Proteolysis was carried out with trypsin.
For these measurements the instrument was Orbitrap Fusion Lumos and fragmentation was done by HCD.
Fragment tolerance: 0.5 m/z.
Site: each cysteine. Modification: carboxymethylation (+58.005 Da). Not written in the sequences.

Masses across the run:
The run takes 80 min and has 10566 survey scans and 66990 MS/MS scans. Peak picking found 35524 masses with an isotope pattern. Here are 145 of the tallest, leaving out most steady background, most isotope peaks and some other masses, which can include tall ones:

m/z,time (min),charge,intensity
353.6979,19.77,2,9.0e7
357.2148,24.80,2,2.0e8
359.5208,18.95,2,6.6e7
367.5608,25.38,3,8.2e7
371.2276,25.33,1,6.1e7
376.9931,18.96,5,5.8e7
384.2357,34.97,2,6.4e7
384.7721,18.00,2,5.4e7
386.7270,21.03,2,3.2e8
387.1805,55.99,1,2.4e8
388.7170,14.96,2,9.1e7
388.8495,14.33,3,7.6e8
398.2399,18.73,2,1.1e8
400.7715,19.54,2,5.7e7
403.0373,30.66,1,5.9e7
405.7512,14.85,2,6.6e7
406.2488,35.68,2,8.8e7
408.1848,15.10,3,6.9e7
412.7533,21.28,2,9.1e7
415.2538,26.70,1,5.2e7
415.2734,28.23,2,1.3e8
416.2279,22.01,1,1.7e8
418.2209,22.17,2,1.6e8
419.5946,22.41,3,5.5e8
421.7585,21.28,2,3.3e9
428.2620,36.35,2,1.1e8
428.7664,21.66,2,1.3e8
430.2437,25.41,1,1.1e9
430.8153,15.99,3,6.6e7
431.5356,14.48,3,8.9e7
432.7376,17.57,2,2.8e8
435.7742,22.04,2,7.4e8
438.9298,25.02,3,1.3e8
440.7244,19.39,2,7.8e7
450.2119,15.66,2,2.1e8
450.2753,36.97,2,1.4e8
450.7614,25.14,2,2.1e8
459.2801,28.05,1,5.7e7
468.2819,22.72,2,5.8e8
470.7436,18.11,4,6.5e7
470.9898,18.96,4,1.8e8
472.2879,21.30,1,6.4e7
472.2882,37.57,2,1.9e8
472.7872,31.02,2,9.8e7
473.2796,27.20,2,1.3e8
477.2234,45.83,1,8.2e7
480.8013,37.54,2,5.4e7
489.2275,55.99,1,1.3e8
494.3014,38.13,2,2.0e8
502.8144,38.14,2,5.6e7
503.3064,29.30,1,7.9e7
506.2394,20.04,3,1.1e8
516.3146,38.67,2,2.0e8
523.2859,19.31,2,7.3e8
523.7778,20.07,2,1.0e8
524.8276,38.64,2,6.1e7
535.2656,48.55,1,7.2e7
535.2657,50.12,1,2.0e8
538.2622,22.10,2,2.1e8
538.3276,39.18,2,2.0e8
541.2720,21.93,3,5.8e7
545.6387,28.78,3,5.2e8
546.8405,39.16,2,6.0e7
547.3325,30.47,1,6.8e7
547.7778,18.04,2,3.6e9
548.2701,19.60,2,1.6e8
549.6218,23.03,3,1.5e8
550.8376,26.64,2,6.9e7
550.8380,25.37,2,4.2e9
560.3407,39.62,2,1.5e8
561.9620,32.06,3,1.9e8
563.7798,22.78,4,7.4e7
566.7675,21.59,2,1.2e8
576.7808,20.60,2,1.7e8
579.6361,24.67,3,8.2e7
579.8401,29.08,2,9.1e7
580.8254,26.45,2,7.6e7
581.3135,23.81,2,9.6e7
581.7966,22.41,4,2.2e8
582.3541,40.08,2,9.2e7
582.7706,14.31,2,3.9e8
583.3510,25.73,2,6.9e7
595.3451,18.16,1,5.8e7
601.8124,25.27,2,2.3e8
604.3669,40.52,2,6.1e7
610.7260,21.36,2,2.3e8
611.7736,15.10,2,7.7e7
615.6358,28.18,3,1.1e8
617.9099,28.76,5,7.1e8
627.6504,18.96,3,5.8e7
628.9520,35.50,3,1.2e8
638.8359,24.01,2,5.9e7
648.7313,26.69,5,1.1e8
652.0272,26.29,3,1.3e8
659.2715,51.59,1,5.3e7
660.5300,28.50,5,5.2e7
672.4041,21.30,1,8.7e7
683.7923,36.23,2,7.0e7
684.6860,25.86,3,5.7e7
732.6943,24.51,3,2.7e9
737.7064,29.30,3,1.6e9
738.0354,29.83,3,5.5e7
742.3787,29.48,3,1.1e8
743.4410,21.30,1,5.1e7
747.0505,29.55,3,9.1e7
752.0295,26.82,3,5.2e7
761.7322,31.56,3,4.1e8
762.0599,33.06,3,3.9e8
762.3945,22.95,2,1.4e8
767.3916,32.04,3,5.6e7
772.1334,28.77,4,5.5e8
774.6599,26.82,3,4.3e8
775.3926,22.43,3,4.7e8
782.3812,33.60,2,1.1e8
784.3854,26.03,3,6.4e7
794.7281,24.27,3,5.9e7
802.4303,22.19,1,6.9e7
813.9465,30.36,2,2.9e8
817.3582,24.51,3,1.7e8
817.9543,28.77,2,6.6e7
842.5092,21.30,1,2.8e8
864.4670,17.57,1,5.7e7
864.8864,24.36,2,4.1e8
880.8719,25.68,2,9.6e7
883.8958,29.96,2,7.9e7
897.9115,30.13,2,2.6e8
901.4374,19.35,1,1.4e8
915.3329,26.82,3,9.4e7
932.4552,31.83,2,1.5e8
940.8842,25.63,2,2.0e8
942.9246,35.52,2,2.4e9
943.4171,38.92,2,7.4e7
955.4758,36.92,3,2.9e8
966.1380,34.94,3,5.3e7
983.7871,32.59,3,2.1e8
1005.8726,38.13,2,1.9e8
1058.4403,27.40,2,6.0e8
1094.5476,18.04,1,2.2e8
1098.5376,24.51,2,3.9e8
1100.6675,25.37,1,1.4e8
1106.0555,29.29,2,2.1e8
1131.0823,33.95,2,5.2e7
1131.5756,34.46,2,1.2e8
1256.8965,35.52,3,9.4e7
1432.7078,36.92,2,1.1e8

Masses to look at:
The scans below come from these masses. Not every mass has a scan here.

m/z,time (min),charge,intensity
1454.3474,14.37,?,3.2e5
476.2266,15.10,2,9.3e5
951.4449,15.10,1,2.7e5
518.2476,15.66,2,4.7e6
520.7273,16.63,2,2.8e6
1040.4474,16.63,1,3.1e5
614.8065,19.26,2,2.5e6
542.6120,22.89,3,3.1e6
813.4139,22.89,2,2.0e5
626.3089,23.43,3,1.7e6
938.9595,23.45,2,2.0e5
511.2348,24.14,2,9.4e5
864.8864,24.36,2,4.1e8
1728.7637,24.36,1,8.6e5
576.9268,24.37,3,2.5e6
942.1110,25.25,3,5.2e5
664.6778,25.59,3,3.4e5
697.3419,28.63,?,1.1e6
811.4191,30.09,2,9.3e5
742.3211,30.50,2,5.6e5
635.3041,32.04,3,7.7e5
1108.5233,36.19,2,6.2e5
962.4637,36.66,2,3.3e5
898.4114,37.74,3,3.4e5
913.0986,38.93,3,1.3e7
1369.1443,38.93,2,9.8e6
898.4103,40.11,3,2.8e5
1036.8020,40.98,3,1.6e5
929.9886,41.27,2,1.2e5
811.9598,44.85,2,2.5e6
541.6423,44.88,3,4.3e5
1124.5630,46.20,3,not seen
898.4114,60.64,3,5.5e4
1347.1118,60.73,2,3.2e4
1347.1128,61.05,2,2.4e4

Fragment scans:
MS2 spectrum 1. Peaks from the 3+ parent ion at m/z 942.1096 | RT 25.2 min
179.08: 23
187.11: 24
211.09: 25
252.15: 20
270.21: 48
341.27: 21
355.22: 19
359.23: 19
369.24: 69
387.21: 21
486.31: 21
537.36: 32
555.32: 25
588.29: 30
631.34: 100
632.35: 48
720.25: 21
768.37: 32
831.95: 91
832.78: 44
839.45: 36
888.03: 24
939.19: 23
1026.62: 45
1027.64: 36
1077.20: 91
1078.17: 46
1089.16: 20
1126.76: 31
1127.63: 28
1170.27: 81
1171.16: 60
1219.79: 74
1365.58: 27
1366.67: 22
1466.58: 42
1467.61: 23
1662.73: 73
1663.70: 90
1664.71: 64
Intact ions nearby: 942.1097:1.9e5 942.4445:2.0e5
Fragment ions: 187.11: b2 +VS, 839.45: b25(3+)
Best match: VSGSPSSGFRSQSW(diox)SRGSPSTVSSSYK 0.30

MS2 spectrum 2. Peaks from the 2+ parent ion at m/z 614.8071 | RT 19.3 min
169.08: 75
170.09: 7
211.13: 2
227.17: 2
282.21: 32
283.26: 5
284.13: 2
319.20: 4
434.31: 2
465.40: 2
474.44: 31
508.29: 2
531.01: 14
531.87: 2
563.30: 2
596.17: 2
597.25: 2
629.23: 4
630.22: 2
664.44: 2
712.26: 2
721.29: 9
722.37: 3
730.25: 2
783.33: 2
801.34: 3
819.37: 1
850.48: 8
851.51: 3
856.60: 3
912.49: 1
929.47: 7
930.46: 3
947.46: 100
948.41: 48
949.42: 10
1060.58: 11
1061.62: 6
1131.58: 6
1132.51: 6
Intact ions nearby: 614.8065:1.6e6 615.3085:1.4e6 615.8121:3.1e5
Fragment ions: 319.20: y3 +TAK, 434.31: y4 +D, 563.30: y5 +E, 721.29: y7 +GT, 850.48: y8 +E, 947.46: y9 +P, 474.44: y9(2+), 1060.58: y10 +L, 531.01: y10(2+), 1131.58: y11 +A, 169.08: b2 +PA, 282.21: b3 +L, 508.29: b5 +PE, 929.47: y9-H2O, 465.40: y9-H2O(2+), 722.37: y7 iso1, 851.51: y8 iso1, 948.41: y9 iso1, 1061.62: y10 iso1
Best match: PALPEGTEDTAK 0.90

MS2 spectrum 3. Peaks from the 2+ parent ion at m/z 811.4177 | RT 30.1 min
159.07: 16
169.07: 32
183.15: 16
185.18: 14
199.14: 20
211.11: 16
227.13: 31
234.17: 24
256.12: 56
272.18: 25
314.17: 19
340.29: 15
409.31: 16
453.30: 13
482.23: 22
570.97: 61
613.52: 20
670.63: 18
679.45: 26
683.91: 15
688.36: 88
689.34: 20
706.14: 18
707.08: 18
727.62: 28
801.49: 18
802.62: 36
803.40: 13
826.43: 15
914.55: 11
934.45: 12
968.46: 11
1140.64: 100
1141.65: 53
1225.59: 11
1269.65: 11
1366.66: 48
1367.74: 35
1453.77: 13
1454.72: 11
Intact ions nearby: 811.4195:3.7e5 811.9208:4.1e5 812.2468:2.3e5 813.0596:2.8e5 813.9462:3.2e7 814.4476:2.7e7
Fragment ions: 234.17: y2 +SK, 688.36: y6, 801.49: y7 +L, 914.55: y8 +L, 1140.64: y10 +PE, 570.97: y10(2+), 1269.65: y11 +E, 1366.66: y12 +P, 683.91: y12(2+), 1453.77: y13 +S, 727.62: y13(2+), 169.07: b2 +PA, 256.12: b3 +S, 482.23: b5 +PE, 934.45: b9, 802.62: precursor-H2O(2+), 689.34: y6 iso1, 1141.65: y10 iso1, 1367.74: y12 iso1, 1454.72: y13 iso1
Best match: PASPEPELLPELDSK 0.99

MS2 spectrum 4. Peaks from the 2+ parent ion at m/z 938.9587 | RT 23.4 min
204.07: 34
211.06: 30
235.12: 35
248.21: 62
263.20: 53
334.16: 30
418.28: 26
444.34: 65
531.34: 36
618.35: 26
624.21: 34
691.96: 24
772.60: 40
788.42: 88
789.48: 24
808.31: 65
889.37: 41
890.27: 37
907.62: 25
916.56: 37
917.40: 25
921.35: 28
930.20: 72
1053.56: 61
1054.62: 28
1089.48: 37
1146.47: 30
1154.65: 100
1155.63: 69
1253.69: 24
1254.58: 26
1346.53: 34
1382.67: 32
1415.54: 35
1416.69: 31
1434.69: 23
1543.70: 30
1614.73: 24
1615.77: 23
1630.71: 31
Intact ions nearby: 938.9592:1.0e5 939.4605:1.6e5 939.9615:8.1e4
Fragment ions: 248.21: y2 +TK, 444.34: y4 +PV, 531.34: y5 +S, 618.35: y6 +S, 788.42: y8 +GL, 916.56: y9 +Q, 1053.56: y10 +H, 1154.65: y11 +T, 1253.69: y12 +V, 1382.67: y13 +E, 691.96: y13(2+), 1543.70: y14 +C, 772.60: y14(2+), 1614.73: y15 +A, 808.31: y15(2+), 889.37: y16(2+) +Y, 263.20: b2 +VY, 334.16: b3 +A, 624.21: b5 +CE, 1089.48: b9, 1146.47: b10 +G, 1346.53: b12 +LS, 235.12: a2, 930.20: precursor-H2O(2+), 789.48: y8 iso1, 917.40: y9 iso1, 1054.62: y10 iso1, 1155.63: y11 iso1, 1615.77: y15 iso1
Best match: VYACEVTHQGLSSPVTK 0.99

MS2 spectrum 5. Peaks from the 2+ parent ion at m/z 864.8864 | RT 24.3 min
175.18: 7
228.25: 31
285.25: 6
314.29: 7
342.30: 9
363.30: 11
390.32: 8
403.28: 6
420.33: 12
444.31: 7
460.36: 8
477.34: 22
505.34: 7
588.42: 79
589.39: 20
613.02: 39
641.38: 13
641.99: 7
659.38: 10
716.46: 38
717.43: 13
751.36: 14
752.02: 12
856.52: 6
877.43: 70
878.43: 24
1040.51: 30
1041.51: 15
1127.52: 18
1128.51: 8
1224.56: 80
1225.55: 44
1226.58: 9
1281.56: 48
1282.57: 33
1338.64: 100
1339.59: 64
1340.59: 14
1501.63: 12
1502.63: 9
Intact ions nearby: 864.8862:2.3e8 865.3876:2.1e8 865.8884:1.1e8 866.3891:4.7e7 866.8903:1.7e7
Fragment ions: 175.18: y1 +R, 390.32: y3 +SQ, 588.42: y5 +PT, 659.38: y6 +A, 716.46: y7 +G, 877.43: y8 +C, 1040.51: y9 +Y, 1127.52: y10 +S, 1224.56: y11 +P, 613.02: y11(2+), 1281.56: y12 +G, 1338.64: y13 +G, 1501.63: y14 +Y, 751.36: y14(2+), 228.25: b3 +GGL, 505.34: b6 +YGG, 285.25: y2-H2O, 363.30: a4, 420.33: a5, 477.34: a6, 641.38: y6-H2O or y12(2+), 589.39: y5 iso1, 717.43: y7 iso1, 878.43: y8 iso1, 1041.51: y9 iso1, 1128.51: y10 iso1, 1225.55: y11 iso1, 1282.57: y12 iso1, 1502.63: y14 iso1
Best match: GGLYGGPSYCGAPTSQR 0.99

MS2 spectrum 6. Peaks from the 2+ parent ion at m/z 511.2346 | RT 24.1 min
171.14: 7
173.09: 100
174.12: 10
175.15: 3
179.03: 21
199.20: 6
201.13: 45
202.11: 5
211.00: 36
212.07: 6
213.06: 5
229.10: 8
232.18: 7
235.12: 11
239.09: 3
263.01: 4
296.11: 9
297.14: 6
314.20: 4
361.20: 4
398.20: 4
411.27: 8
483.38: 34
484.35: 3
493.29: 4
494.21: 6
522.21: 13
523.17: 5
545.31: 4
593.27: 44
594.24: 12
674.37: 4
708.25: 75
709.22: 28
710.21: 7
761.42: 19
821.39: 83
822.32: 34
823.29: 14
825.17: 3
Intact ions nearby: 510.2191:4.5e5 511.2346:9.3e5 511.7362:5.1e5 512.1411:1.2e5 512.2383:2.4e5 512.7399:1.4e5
Fragment ions: 175.15: y1 +R, 232.18: y2 +G, 361.20: y3 +E, 522.21: y4 +C, 593.27: y5 +A, 708.25: y6 +D, 821.39: y7 +L, 201.13: b2 +SL, 314.20: b3 +L, 296.11: b3-H2O, 173.09: a2, 523.17: y4 iso1, 594.24: y5 iso1, 709.22: y6 iso1, 822.32: y7 iso1
Best match: SLLDACEGR 0.99

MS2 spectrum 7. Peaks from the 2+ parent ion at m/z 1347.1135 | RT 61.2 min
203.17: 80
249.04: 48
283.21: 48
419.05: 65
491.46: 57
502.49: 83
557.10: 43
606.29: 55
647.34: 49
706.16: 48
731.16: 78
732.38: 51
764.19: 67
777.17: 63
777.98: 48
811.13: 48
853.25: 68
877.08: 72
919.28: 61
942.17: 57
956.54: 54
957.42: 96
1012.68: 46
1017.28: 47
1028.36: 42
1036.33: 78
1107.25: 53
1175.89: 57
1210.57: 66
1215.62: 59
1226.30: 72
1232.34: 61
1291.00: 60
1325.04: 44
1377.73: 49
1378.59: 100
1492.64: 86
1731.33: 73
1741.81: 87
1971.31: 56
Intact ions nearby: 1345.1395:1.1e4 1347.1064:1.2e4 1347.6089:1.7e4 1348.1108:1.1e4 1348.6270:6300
Fragment ions: 502.49: y5, 731.16: y7 +NN(deam), 957.42: y9 +LL, 1377.73: y13, 1232.34: y24(2+), 706.16: b7-H2O, 203.17: a2
Best match: MVFTSSADGGSYICTGTLLNN(deam)GNSPK 0.40

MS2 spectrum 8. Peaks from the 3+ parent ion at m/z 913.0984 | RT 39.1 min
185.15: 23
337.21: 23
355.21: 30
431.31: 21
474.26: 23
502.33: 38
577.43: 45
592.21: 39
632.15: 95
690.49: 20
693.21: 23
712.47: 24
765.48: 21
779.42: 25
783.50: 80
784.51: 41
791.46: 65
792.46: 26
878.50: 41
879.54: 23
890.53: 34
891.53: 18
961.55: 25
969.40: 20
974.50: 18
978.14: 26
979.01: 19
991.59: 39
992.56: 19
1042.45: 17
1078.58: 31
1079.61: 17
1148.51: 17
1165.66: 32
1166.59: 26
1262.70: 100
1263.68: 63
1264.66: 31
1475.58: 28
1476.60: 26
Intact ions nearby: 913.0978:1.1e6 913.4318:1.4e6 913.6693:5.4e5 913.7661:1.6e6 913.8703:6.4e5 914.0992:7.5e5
Fragment ions: 577.43: y5, 690.49: y6 +L, 791.46: y7 +T, 890.53: y8 +V, 991.59: y9 +T, 1078.58: y10 +S, 1165.66: y11 +S, 1262.70: y12 +P, 632.15: y12(2+), 978.14: y18(2+), 355.21: b4, 502.33: b5 +F, 712.47: b7 +PL, 783.50: b8 +A, 1475.58: b14, 337.21: b4-H2O, 765.48: b8-H2O, 474.26: a5, 969.40: y18-NH3(2+) or y18-H2O(2+), 784.51: b8 iso1, 792.46: y7 iso1, 891.53: y8 iso1, 992.56: y9 iso1, 1079.61: y10 iso1, 1166.59: y11 iso1, 1263.68: y12 iso1, 1476.60: b14 iso1
Best match: APSVFPLAPCCGDTPSSTVTLGCLVK 0.90

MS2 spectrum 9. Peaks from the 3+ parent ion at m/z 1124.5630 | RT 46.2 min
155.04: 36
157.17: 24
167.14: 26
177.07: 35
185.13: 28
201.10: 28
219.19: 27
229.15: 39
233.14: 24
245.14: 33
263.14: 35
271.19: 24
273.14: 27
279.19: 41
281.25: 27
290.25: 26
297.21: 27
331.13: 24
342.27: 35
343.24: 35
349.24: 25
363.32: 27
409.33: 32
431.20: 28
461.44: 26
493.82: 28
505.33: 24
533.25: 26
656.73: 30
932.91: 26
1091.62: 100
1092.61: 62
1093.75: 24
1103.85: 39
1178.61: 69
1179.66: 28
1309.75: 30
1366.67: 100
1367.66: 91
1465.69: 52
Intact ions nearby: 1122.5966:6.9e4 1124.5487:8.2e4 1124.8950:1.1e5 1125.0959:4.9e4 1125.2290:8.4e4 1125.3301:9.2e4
Fragment ions: 349.24: y3 +SSR, 533.25: y5 +AL, 1091.62: y11, 1178.61: y12 +S, 1309.75: y13 +M, 1366.67: y14 +G, 1465.69: y15 +V, 932.91: y19(2+), 229.15: b2 +DL, 342.27: b3 +L, 505.33: b4 +Y, 157.17: y1-H2O, 245.14: y2-NH3, 331.13: y3-H2O, 201.10: a2, 1092.61: y11 iso1, 1179.66: y12 iso1, 1367.66: y14 iso1
Best match: DLLYAQGLGDITDMTNALVGMSPSSSLSALSSR selected as M+1 0.90

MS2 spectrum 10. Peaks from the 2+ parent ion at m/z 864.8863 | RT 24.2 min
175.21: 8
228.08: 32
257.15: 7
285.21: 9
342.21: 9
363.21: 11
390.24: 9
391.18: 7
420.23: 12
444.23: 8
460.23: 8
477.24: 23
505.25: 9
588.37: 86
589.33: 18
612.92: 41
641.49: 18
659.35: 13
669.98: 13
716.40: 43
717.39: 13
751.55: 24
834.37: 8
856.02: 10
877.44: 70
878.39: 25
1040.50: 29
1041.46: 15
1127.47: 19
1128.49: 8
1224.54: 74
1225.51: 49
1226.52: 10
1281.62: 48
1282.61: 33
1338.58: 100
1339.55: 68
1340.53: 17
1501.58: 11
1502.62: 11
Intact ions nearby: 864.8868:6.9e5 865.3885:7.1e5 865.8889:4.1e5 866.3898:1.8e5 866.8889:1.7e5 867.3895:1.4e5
The same precursor as scan 5 and at about the same time. Recurring here: that scan's y9, y10, y11, y11(2+), y12, y13, y14 and y14(2+).
Fragment ions: 175.21: y1 +R, 390.24: y3 +SQ, 588.37: y5 +PT, 659.35: y6 +A, 716.40: y7 +G, 877.44: y8 +C, 1040.50: y9 +Y, 1127.47: y10 +S, 1224.54: y11 +P, 612.92: y11(2+), 1281.62: y12 +G, 641.49: y12(2+), 1338.58: y13 +G, 669.98: y13(2+), 1501.58: y14 +Y, 751.55: y14(2+), 228.08: b3 +GGL, 391.18: b4 +Y, 505.25: b6 +GG, 285.21: y2-H2O, 834.37: b9-H2O, 363.21: a4, 420.23: a5, 477.24: a6, 856.02: precursor-H2O(2+), 589.33: y5 iso1, 717.39: y7 iso1, 878.39: y8 iso1, 1041.46: y9 iso1, 1128.49: y10 iso1, 1225.51: y11 iso1, 1282.61: y12 iso1, 1502.62: y14 iso1
Best match: GGLYGGPSYCGAPTSQR 0.99

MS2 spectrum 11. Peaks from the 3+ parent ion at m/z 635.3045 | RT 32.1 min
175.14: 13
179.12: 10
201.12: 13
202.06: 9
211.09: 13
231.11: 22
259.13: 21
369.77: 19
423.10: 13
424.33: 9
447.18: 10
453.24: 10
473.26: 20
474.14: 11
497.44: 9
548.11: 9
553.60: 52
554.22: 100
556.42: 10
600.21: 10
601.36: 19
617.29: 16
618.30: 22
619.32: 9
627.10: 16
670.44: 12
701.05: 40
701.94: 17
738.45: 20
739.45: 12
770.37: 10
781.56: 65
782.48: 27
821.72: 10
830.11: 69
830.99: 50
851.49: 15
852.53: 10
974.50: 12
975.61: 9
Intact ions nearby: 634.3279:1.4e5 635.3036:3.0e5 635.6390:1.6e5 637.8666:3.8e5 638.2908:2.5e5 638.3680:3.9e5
Fragment ions: 175.14: y1 +R, 473.26: y4 +GIQ, 601.36: y5 +Q, 738.45: y6 +H, 369.77: y6(2+), 851.49: y7 +L, 556.42: y9(2+) +FL, 701.05: y12(2+) +MGT, 781.56: y13(2+) +C, 830.11: y14(2+) +P, 553.60: y14(3+), 617.29: b6-H2O, 739.45: y6 iso1, 852.53: y7 iso1
Best match: GGMPCMGTFLLHQGIQR 0.99

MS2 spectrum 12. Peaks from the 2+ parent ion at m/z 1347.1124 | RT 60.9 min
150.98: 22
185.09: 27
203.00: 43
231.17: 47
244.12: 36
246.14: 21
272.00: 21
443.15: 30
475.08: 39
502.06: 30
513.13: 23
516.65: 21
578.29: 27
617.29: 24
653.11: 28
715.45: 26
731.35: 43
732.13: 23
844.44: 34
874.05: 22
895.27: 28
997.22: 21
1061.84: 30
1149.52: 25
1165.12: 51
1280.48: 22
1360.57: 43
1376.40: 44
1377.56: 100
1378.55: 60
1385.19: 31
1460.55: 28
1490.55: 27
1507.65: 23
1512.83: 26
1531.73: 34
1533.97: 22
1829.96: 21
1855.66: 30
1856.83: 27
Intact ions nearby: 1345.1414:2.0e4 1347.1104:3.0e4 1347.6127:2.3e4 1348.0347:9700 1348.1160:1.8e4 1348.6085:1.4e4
Fragment ions: 244.12: y2 +PK, 502.06: y5 +GNS, 617.29: y6 +N(deam), 731.35: y7 +N, 844.44: y8 +L, 1377.56: y13, 1490.55: y14 +I, 231.17: b2 +MV, 653.11: b6, 1360.57: y13-NH3, 1149.52: y23-H2O(2+), 203.00: a2, 1378.55: y13 iso1
Best match: MVFTSSADGGSYICTGTLLNN(deam)GNSPK 0.85

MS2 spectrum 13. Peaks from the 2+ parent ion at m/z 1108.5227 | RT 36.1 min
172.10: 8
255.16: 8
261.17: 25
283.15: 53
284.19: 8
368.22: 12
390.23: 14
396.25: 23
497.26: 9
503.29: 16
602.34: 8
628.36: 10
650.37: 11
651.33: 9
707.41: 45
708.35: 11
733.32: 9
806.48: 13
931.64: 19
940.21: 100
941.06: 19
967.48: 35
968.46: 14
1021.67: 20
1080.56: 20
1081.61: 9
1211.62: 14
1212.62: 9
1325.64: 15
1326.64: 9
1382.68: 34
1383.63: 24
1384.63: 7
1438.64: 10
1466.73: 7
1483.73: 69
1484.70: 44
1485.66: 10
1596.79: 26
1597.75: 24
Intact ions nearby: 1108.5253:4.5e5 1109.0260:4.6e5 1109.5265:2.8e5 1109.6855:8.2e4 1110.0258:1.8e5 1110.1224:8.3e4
Fragment ions: 261.17: y3 +GGK, 390.23: y4 +E, 503.29: y5 +L, 650.37: y6 +F, 707.41: y7 +G, 806.48: y8 +V, 967.48: y9 +C, 1080.56: y10 +I, 1211.62: y11 +M, 1325.64: y12 +N, 1382.68: y13 +G, 1483.73: y14 +T, 1596.79: y15 +I, 940.21: y18(2+) +PGQ, 1021.67: y19(2+) +Y, 733.32: b7, 1466.73: y14-NH3, 602.34: b6-H2O, 708.35: y7 iso1, 968.46: y9 iso1, 1081.61: y10 iso1, 1212.62: y11 iso1, 1326.64: y12 iso1, 1383.63: y13 iso1, 1484.70: y14 iso1, 1597.75: y15 iso1
Best match: SSYPGQITGNMICVGFLEGGK 0.99

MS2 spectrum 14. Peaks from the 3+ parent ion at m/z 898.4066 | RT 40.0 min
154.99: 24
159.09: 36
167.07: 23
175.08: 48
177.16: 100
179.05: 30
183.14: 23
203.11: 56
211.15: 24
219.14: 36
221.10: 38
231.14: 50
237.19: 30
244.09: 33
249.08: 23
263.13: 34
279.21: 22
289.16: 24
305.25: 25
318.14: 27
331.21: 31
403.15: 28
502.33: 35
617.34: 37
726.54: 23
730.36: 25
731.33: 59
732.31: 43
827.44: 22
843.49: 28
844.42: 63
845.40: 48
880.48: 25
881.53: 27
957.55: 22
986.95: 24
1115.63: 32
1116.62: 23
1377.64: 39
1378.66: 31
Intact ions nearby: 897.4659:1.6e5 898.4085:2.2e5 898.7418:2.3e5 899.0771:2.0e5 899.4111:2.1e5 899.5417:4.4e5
The same neutral mass as scan 12, at another charge, but 21 min earlier. The peaks in common include scan 12's b2, y2, y5, y6, y7, y8 and y13.
Fragment ions: 244.09: y2 +PK, 331.21: y3 +S, 502.33: y5 +GN, 617.34: y6 +N(deam), 731.33: y7 +N, 844.42: y8 +L, 957.55: y9 +L, 1115.63: y11 +GT, 1377.64: y13 +CT, 231.14: b2 +MV, 730.36: b14-H2O(2+), 203.11: a2, 827.44: y15(2+) or y8-NH3, 1116.62: y11 iso1, 1378.66: y13 iso1
Best match: MVFTSSADGGSYICTGTLLNN(deam)GNSPK 0.85

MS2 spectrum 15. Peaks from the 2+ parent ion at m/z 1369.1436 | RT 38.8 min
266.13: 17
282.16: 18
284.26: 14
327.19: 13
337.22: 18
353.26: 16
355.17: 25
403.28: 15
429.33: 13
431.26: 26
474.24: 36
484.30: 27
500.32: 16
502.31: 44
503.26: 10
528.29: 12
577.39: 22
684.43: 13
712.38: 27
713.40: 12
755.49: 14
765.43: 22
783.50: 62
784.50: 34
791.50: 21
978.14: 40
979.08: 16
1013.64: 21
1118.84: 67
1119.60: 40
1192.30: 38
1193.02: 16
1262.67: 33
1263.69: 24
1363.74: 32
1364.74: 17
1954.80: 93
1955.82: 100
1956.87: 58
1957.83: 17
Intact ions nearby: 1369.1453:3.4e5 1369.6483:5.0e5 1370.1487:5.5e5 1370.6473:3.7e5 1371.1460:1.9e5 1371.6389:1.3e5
The same neutral mass as scan 8, at another charge and at about the same time. The peaks in common include scan 8's b4, b5, b7, b8, y5, y7, y12 and y18(2+).
Fragment ions: 577.39: y5, 791.50: y7 +TL, 1262.67: y12, 1363.74: y13 +T, 1954.80: y18, 978.14: y18(2+), 1118.84: y21(2+) +PLA, 1192.30: y22(2+) +F, 355.17: b4, 502.31: b5 +F, 712.38: b7 +PL, 783.50: b8 +A, 337.22: b4-H2O, 484.30: b5-H2O, 765.43: b8-H2O, 327.19: a4, 474.24: a5, 684.43: a7, 755.49: a8, 1013.64: y19(2+) or a10, 713.40: b7 iso1, 784.50: b8 iso1, 1263.69: y12 iso1, 1364.74: y13 iso1, 1955.82: y18 iso1
Best match: APSVFPLAPCCGDTPSSTVTLGCLVK 0.90

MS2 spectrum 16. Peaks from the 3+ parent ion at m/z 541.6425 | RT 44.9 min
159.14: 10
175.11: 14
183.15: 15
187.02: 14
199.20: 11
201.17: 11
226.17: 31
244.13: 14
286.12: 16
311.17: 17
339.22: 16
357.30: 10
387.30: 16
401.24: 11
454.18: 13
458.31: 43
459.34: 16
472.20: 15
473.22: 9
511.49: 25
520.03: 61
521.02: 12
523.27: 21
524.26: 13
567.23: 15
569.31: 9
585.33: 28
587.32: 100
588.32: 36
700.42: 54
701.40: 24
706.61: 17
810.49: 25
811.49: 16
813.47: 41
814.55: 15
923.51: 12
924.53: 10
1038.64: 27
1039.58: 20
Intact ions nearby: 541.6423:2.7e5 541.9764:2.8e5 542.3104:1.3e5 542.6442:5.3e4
Fragment ions: 175.11: y1 +R, 387.30: y3 +VL, 458.31: y4 +A, 587.32: y5 +E, 700.42: y6 +L, 813.47: y7 +L, 1038.64: y9 +PQ, 520.03: y9(2+), 187.02: b2 +AD, 244.13: b3 +G, 357.30: b4 +L, 472.20: b5 +D, 585.33: b6 +I, 810.49: b8 +PQ, 923.51: b9 +L, 569.31: y5-H2O, 226.17: b3-H2O, 339.22: b4-H2O, 454.18: b5-H2O, 567.23: b6-H2O, 159.14: a2, 459.34: y4 iso1, 588.32: y5 iso1, 701.40: y6 iso1, 811.49: b8 iso1, 814.55: y7 iso1, 1039.58: y9 iso1
Best match: ADGLDIPQLLEAVLR 0.99

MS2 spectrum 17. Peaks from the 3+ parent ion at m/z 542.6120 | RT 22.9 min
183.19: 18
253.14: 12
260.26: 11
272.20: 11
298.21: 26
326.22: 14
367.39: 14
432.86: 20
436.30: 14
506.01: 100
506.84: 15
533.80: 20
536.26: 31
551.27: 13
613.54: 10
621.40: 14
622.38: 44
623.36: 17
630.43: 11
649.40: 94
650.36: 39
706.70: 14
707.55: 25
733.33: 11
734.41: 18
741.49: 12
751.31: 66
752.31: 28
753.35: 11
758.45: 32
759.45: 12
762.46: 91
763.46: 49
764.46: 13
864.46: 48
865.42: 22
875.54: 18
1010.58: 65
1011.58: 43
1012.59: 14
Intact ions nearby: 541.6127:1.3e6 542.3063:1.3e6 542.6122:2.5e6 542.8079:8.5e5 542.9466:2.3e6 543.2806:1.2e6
Fragment ions: 436.30: y3 +CKK, 551.27: y4 +D, 622.38: y5 +A, 751.31: y6 +E, 864.46: y7 +L, 432.86: y7(2+), 536.26: b4, 649.40: b5 +L, 762.46: b6 +L, 875.54: b7 +L, 733.33: y6-H2O, 367.39: y6-H2O(2+), 621.40: a5, 623.36: y5 iso1, 650.36: b5 iso1, 752.31: y6 iso1, 763.46: b6 iso1, 865.42: y7 iso1
Best match: RYESLLLEADCKK 0.99

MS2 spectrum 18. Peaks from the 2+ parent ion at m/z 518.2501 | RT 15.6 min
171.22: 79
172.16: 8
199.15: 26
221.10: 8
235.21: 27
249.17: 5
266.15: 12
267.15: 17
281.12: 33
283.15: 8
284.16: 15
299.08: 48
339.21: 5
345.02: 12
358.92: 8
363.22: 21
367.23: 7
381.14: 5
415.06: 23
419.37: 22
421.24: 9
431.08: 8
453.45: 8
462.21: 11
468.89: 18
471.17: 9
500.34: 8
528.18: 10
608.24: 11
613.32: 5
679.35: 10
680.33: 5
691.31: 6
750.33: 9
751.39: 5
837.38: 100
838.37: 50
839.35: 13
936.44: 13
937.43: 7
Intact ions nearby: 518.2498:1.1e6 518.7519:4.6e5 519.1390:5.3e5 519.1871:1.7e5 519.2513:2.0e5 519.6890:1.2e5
Fragment ions: 471.17: y3 +CYK, 608.24: y4 +H, 679.35: y5 +A, 750.33: y6 +A, 837.38: y7 +S, 419.37: y7(2+), 936.44: y8 +V, 468.89: y8(2+), 199.15: b2 +VV, 283.15: b6(2+), 339.21: b4-H2O, 171.22: a2, 680.33: y5 iso1, 751.39: y6 iso1, 838.37: y7 iso1, 937.43: y8 iso1
Best match: VVSAAHCYK 0.99

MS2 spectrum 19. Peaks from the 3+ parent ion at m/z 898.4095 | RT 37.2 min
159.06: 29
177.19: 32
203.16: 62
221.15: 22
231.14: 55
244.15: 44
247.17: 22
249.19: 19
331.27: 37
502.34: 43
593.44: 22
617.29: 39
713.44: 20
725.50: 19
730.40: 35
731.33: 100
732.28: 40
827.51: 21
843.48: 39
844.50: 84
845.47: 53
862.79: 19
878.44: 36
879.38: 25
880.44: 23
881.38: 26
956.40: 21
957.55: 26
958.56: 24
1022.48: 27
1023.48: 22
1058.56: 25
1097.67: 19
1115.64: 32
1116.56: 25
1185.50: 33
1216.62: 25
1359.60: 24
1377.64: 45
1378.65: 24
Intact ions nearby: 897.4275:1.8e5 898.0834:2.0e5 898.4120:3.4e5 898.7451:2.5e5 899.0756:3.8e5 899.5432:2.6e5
Same neutral mass as scan 12, in a different charge state, but 24 min earlier. The peaks in common include scan 12's b2, y2, y5, y6, y7, y8 and y13.
Fragment ions: 244.15: y2 +PK, 331.27: y3 +S, 502.34: y5 +GN, 617.29: y6 +N(deam), 731.33: y7 +N, 844.50: y8 +L, 957.55: y9 +L, 1058.56: y10 +T, 1115.64: y11 +G, 1216.62: y12 +T, 1377.64: y13 +C, 827.51: y15(2+) +YI, 231.14: b2 +MV, 713.44: y7-H2O, 1097.67: y11-H2O, 1359.60: y13-H2O, 878.44: b9-H2O, 1022.48: b11-H2O, 1185.50: b12-H2O, 730.40: b14-H2O(2+), 203.16: a2, 732.28: y7 iso1, 845.47: y8 iso1, 879.38: b9-H2O iso1, 1023.48: b11-H2O iso1, 1116.56: y11 iso1, 1378.65: y13 iso1
Best match: MVFTSSADGGSYICTGTLLNN(deam)GNSPK 0.95

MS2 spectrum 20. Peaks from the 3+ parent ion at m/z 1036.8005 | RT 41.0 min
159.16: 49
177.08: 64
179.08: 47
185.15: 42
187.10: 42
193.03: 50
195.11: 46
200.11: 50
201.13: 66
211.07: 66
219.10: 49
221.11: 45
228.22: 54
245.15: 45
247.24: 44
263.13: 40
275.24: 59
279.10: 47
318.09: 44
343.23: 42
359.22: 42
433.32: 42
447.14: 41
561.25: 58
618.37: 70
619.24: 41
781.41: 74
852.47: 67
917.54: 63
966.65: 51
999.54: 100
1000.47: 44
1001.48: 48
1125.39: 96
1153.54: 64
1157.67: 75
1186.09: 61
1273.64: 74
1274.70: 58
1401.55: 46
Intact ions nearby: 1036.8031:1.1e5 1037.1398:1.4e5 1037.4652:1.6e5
Fragment ions: 275.24: y3 +AGK, 433.32: y5 +TG, 561.25: y6 +Q, 618.37: y7 +G, 781.41: y8 +Y, 852.47: y9 +A, 999.54: y10 +F, 1273.64: y12 +CI, 917.54: b8, 1401.55: b12, 201.13: a2, 1000.47: y10 iso1
Best match: DIGEEM(ox)LLHAFEGYN(deam)VCIFAYGQTGAGK 0.40; alternatively DIGEEM(ox)LLHAFEGYNVCIFAYGQTGAGK selected as M+1 0.10

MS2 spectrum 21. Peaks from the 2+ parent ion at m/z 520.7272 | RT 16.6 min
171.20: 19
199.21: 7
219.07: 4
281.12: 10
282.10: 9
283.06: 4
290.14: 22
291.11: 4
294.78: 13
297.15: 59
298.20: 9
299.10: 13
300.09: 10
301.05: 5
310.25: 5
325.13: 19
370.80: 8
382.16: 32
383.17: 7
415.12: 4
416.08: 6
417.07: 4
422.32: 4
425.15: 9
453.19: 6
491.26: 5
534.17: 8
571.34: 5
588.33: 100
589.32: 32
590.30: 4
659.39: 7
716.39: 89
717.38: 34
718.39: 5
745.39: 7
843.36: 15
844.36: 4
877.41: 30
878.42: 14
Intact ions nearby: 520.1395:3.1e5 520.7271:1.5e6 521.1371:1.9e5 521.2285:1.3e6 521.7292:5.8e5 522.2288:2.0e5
Relative to scan 10, this peptide measures about 688.32 Da lighter. Shared peaks include scan 10's y5, y6, y7 and y8.
Fragment ions: 491.26: y4, 588.33: y5 +P, 294.78: y5(2+), 659.39: y6 +A, 716.39: y7 +G, 877.41: y8 +C, 325.13: b2 +YC, 382.16: b3 +G, 453.19: b4 +A, 571.34: y5-NH3, 297.15: a2, 425.15: a4, 383.17: b3 iso1, 589.32: y5 iso1, 717.38: y7 iso1, 878.42: y8 iso1
Best match: YCGAPTSQR 0.99

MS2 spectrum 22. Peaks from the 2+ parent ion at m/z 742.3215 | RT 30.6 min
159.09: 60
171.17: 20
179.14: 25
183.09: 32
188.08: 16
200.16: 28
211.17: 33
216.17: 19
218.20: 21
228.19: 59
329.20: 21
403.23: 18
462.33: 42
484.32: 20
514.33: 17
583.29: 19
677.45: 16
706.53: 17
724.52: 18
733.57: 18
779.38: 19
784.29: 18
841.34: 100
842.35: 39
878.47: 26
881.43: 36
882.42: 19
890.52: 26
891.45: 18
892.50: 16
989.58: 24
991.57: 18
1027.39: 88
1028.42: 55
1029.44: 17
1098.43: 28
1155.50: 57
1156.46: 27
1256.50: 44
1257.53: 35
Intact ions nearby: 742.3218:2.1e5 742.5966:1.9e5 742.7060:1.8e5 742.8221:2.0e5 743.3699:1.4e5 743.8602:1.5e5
Fragment ions: 218.20: y2 +AK, 462.33: y4 +PF, 784.29: y6 +CC, 841.34: y7 +G, 1027.39: y8 +W, 514.33: y8(2+), 1098.43: y9 +A, 1155.50: y10 +G, 1256.50: y11 +T, 228.19: b2 +LN, 329.20: b3 +T, 211.17: b2-NH3, 200.16: a2 or y2-H2O, 733.57: precursor-H2O(2+), 159.09: Imm-W, 842.35: y7 iso1, 1028.42: y8 iso1, 1156.46: y10 iso1, 1257.53: y11 iso1
Best match: LNTGAWGCCPFAK 0.99

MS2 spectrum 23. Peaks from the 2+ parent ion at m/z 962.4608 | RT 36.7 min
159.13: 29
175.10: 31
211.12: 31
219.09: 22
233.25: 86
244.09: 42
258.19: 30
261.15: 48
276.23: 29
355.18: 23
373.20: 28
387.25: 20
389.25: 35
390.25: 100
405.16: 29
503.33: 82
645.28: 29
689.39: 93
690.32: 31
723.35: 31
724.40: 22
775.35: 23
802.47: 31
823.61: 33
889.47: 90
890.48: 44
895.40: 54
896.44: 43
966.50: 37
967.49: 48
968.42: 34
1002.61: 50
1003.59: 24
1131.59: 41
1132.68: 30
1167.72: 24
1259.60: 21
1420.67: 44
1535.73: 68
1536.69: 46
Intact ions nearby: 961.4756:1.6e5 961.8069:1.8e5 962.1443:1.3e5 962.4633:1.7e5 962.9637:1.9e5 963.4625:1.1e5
Fragment ions: 276.23: y2 +EK, 390.25: y3 +N, 503.33: y4 +I, 689.39: y5 +W, 802.47: y6 +L, 889.47: y7 +S, 1002.61: y8 +L, 1131.59: y9 +E, 1259.60: y10 +Q, 1420.67: y11 +C, 1535.73: y12 +D, 261.15: b2 +FL, 389.25: b3 +Q, 258.19: y2-H2O, 373.20: y3-NH3, 775.35: b6-H2O, 233.25: a2, 159.13: Imm-W, 690.32: y5 iso1, 890.48: y7 iso1, 1003.59: y8 iso1, 1132.68: y9 iso1, 1536.69: y12 iso1
Best match: FLQDCQELSLWINEK 0.99

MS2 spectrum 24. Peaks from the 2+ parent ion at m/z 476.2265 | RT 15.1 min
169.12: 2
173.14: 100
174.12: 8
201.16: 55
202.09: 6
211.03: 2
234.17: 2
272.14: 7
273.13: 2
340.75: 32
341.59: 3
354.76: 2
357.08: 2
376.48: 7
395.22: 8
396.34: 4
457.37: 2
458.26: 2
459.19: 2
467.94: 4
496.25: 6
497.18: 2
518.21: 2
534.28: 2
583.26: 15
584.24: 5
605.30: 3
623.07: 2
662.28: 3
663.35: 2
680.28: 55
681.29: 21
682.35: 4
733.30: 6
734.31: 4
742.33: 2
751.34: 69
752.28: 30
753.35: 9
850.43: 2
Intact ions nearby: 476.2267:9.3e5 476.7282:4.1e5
Fragment ions: 234.17: y2 +SK, 395.22: y3 +C, 496.25: y4 +T, 583.26: y5 +S, 680.28: y6 +P, 340.75: y6(2+), 751.34: y7 +A, 850.43: y8 +V, 201.16: b2 +TV, 272.14: b3 +A, 662.28: y6-H2O, 733.30: y7-H2O, 173.14: a2, 497.18: y4 iso1, 584.24: y5 iso1, 681.29: y6 iso1, 752.28: y7 iso1
Best match: TVAPSTCSK 0.99

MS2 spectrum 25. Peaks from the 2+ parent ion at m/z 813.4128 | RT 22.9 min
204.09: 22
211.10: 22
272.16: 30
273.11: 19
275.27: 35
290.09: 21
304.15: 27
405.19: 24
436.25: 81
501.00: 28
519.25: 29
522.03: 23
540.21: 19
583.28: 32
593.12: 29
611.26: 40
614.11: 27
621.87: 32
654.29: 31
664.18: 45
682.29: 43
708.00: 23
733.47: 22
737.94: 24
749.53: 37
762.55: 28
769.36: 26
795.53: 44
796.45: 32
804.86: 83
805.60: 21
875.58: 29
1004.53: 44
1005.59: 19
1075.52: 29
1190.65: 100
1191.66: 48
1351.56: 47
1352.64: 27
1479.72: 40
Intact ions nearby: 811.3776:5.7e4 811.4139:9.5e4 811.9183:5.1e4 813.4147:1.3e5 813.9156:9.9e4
The same neutral mass as scan 17, in a different charge state and at about the same time. Shared peaks include scan 17's b6, b7 and y3.
Fragment ions: 275.27: y2 +KK, 436.25: y3 +C, 654.29: y11(2+), 762.55: b6, 875.58: b7 +L, 1004.53: b8 +E, 1075.52: b9 +A, 1190.65: b10 +D, 1351.56: b11 +C, 1479.72: b12 +K, 733.47: y6-H2O, 519.25: b4-NH3, 804.86: precursor-H2O(2+), 1005.59: b8 iso1, 1191.66: b10 iso1, 1352.64: b11 iso1
Best match: RYESLLLEADCKK 0.99

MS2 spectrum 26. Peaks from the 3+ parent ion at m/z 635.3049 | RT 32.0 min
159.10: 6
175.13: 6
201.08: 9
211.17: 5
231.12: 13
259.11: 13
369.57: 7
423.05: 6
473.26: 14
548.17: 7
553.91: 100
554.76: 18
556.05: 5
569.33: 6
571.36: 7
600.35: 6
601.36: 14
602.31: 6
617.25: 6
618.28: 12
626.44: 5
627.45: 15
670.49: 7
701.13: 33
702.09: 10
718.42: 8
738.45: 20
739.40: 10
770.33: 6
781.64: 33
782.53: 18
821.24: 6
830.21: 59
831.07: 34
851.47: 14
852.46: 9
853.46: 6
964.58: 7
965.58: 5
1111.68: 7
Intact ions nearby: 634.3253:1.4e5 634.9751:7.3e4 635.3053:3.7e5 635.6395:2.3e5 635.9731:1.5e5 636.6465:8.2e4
Same precursor as scan 11 and at about the same time. The peaks in common include scan 11's y4, y5, y6, y7, y12(2+), y13(2+), y14(2+) and y14(3+).
Fragment ions: 175.13: y1 +R, 473.26: y4 +GIQ, 601.36: y5 +Q, 738.45: y6 +H, 851.47: y7 +L, 964.58: y8 +L, 1111.68: y9 +F, 701.13: y12(2+) +MGT, 781.64: y13(2+) +C, 830.21: y14(2+) +P, 553.91: y14(3+), 626.44: y11-H2O(2+), 617.25: b6-H2O, 602.31: y5 iso1, 739.40: y6 iso1, 852.46: y7 iso1, 965.58: y8 iso1
Best match: GGMPCMGTFLLHQGIQR 0.99

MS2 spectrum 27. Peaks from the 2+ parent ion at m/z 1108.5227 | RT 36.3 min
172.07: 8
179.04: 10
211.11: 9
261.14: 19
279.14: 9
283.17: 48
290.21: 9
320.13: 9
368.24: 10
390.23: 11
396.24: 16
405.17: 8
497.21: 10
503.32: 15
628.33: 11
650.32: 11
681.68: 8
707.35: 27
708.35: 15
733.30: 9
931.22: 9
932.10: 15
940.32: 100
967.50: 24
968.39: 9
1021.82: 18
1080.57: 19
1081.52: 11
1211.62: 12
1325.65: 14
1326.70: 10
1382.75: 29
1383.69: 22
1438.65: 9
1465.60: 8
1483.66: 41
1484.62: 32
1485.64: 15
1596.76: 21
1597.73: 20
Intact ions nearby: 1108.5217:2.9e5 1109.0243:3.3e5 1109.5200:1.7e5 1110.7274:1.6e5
The same precursor as scan 13 and at about the same time. Shared peaks include that scan's y10, y11, y12, y13, y14, y15, y18(2+) and y19(2+).
Fragment ions: 261.14: y3 +GGK, 390.23: y4 +E, 503.32: y5 +L, 650.32: y6 +F, 707.35: y7 +G, 967.50: y9 +CV, 1080.57: y10 +I, 1211.62: y11 +M, 1325.65: y12 +N, 1382.75: y13 +G, 1483.66: y14 +T, 1596.76: y15 +I, 940.32: y18(2+) +PGQ, 1021.82: y19(2+) +Y, 733.30: b7, 1465.60: y14-H2O, 931.22: y18-H2O(2+), 320.13: b3-H2O, 708.35: y7 iso1, 968.39: y9 iso1, 1081.52: y10 iso1, 1326.70: y12 iso1, 1383.69: y13 iso1, 1484.62: y14 iso1, 1597.73: y15 iso1
Best match: SSYPGQITGNMICVGFLEGGK 0.99

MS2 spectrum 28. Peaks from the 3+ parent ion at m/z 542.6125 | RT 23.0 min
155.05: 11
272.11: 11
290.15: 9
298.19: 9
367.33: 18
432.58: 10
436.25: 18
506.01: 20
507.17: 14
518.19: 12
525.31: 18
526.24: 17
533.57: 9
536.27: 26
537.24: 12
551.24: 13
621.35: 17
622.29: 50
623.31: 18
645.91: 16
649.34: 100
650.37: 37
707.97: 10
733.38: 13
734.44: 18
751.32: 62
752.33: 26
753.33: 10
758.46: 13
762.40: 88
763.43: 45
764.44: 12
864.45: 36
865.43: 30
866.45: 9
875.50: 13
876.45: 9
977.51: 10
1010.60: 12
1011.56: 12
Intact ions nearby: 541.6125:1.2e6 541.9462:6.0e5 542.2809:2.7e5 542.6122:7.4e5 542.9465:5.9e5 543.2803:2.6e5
Same precursor as scan 17 and at about the same time. The peaks in common include that scan's b6, b7, y3, y4, y5, y6, y7 and y7(2+).
Fragment ions: 436.25: y3 +CKK, 551.24: y4 +D, 622.29: y5 +A, 751.32: y6 +E, 864.45: y7 +L, 432.58: y7(2+), 977.51: y8 +L, 536.27: b4, 649.34: b5 +L, 762.40: b6 +L, 875.50: b7 +L, 367.33: y6-H2O(2+), 518.19: b4-H2O, 621.35: a5, 537.24: b4 iso1, 623.31: y5 iso1, 650.37: b5 iso1, 752.33: y6 iso1, 763.43: b6 iso1, 876.45: b7 iso1
Best match: RYESLLLEADCKK 0.99

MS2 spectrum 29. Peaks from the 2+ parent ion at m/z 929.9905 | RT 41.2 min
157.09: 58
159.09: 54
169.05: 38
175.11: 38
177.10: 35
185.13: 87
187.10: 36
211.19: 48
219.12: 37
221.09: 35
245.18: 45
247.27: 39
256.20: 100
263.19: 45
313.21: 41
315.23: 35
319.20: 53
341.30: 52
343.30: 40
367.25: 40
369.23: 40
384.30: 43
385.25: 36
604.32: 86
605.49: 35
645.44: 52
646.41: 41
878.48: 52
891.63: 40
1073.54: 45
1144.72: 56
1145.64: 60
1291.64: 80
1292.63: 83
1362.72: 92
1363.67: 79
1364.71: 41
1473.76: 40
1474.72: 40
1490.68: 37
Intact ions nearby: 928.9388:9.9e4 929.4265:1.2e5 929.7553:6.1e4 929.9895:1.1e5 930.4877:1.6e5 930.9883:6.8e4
Fragment ions: 319.20: y2 +HY, 604.32: y5 +AVD, 1073.54: y9, 1144.72: y10 +A, 1291.64: y11 +F, 1362.72: y12 +A, 1490.68: y13 +Q, 185.13: b2 +IA, 256.20: b3 +A, 369.23: b4 +L, 157.09: a2, 341.30: a4, 605.49: y5 iso1, 1363.67: y12 iso1
Best match: IAALQAFADQLIAVDHY 0.99

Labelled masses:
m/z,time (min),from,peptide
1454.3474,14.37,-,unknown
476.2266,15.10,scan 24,TVAPSTCSK
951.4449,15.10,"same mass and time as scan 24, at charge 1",TVAPSTCSK
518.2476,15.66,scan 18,VVSAAHCYK
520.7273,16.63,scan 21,YCGAPTSQR
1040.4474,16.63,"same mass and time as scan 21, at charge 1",YCGAPTSQR
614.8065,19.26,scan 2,PALPEGTEDTAK
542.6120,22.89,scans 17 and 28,RYESLLLEADCKK
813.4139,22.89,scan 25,RYESLLLEADCKK
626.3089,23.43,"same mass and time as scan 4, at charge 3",VYACEVTHQGLSSPVTK
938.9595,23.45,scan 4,VYACEVTHQGLSSPVTK
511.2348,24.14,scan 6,SLLDACEGR
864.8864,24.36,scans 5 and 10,GGLYGGPSYCGAPTSQR
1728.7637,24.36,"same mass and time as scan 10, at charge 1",GGLYGGPSYCGAPTSQR
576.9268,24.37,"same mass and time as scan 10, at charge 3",GGLYGGPSYCGAPTSQR
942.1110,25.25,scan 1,VSGSPSSGFRSQSW(diox)SRGSPSTVSSSYK (only a guess)
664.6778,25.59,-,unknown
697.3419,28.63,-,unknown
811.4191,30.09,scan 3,PASPEPELLPELDSK
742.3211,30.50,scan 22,LNTGAWGCCPFAK
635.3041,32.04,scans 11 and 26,GGMPCMGTFLLHQGIQR
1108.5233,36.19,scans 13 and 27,SSYPGQITGNMICVGFLEGGK
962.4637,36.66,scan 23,FLQDCQELSLWINEK
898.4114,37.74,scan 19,MVFTSSADGGSYICTGTLLNN(deam)GNSPK
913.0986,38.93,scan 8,APSVFPLAPCCGDTPSSTVTLGCLVK
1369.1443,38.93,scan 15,APSVFPLAPCCGDTPSSTVTLGCLVK
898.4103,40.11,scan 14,MVFTSSADGGSYICTGTLLNN(deam)GNSPK
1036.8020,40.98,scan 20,DIGEEM(ox)LLHAFEGYN(deam)VCIFAYGQTGAGK (only a guess)
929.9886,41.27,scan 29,IAALQAFADQLIAVDHY
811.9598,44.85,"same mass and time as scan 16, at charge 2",ADGLDIPQLLEAVLR
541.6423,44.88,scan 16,ADGLDIPQLLEAVLR
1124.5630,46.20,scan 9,DLLYAQGLGDITDMTNALVGMSPSSSLSALSSR selected as M+1
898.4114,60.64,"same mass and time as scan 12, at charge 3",MVFTSSADGGSYICTGTLLNN(deam)GNSPK
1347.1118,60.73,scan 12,MVFTSSADGGSYICTGTLLNN(deam)GNSPK
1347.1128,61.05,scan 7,MVFTSSADGGSYICTGTLLNN(deam)GNSPK (only a guess)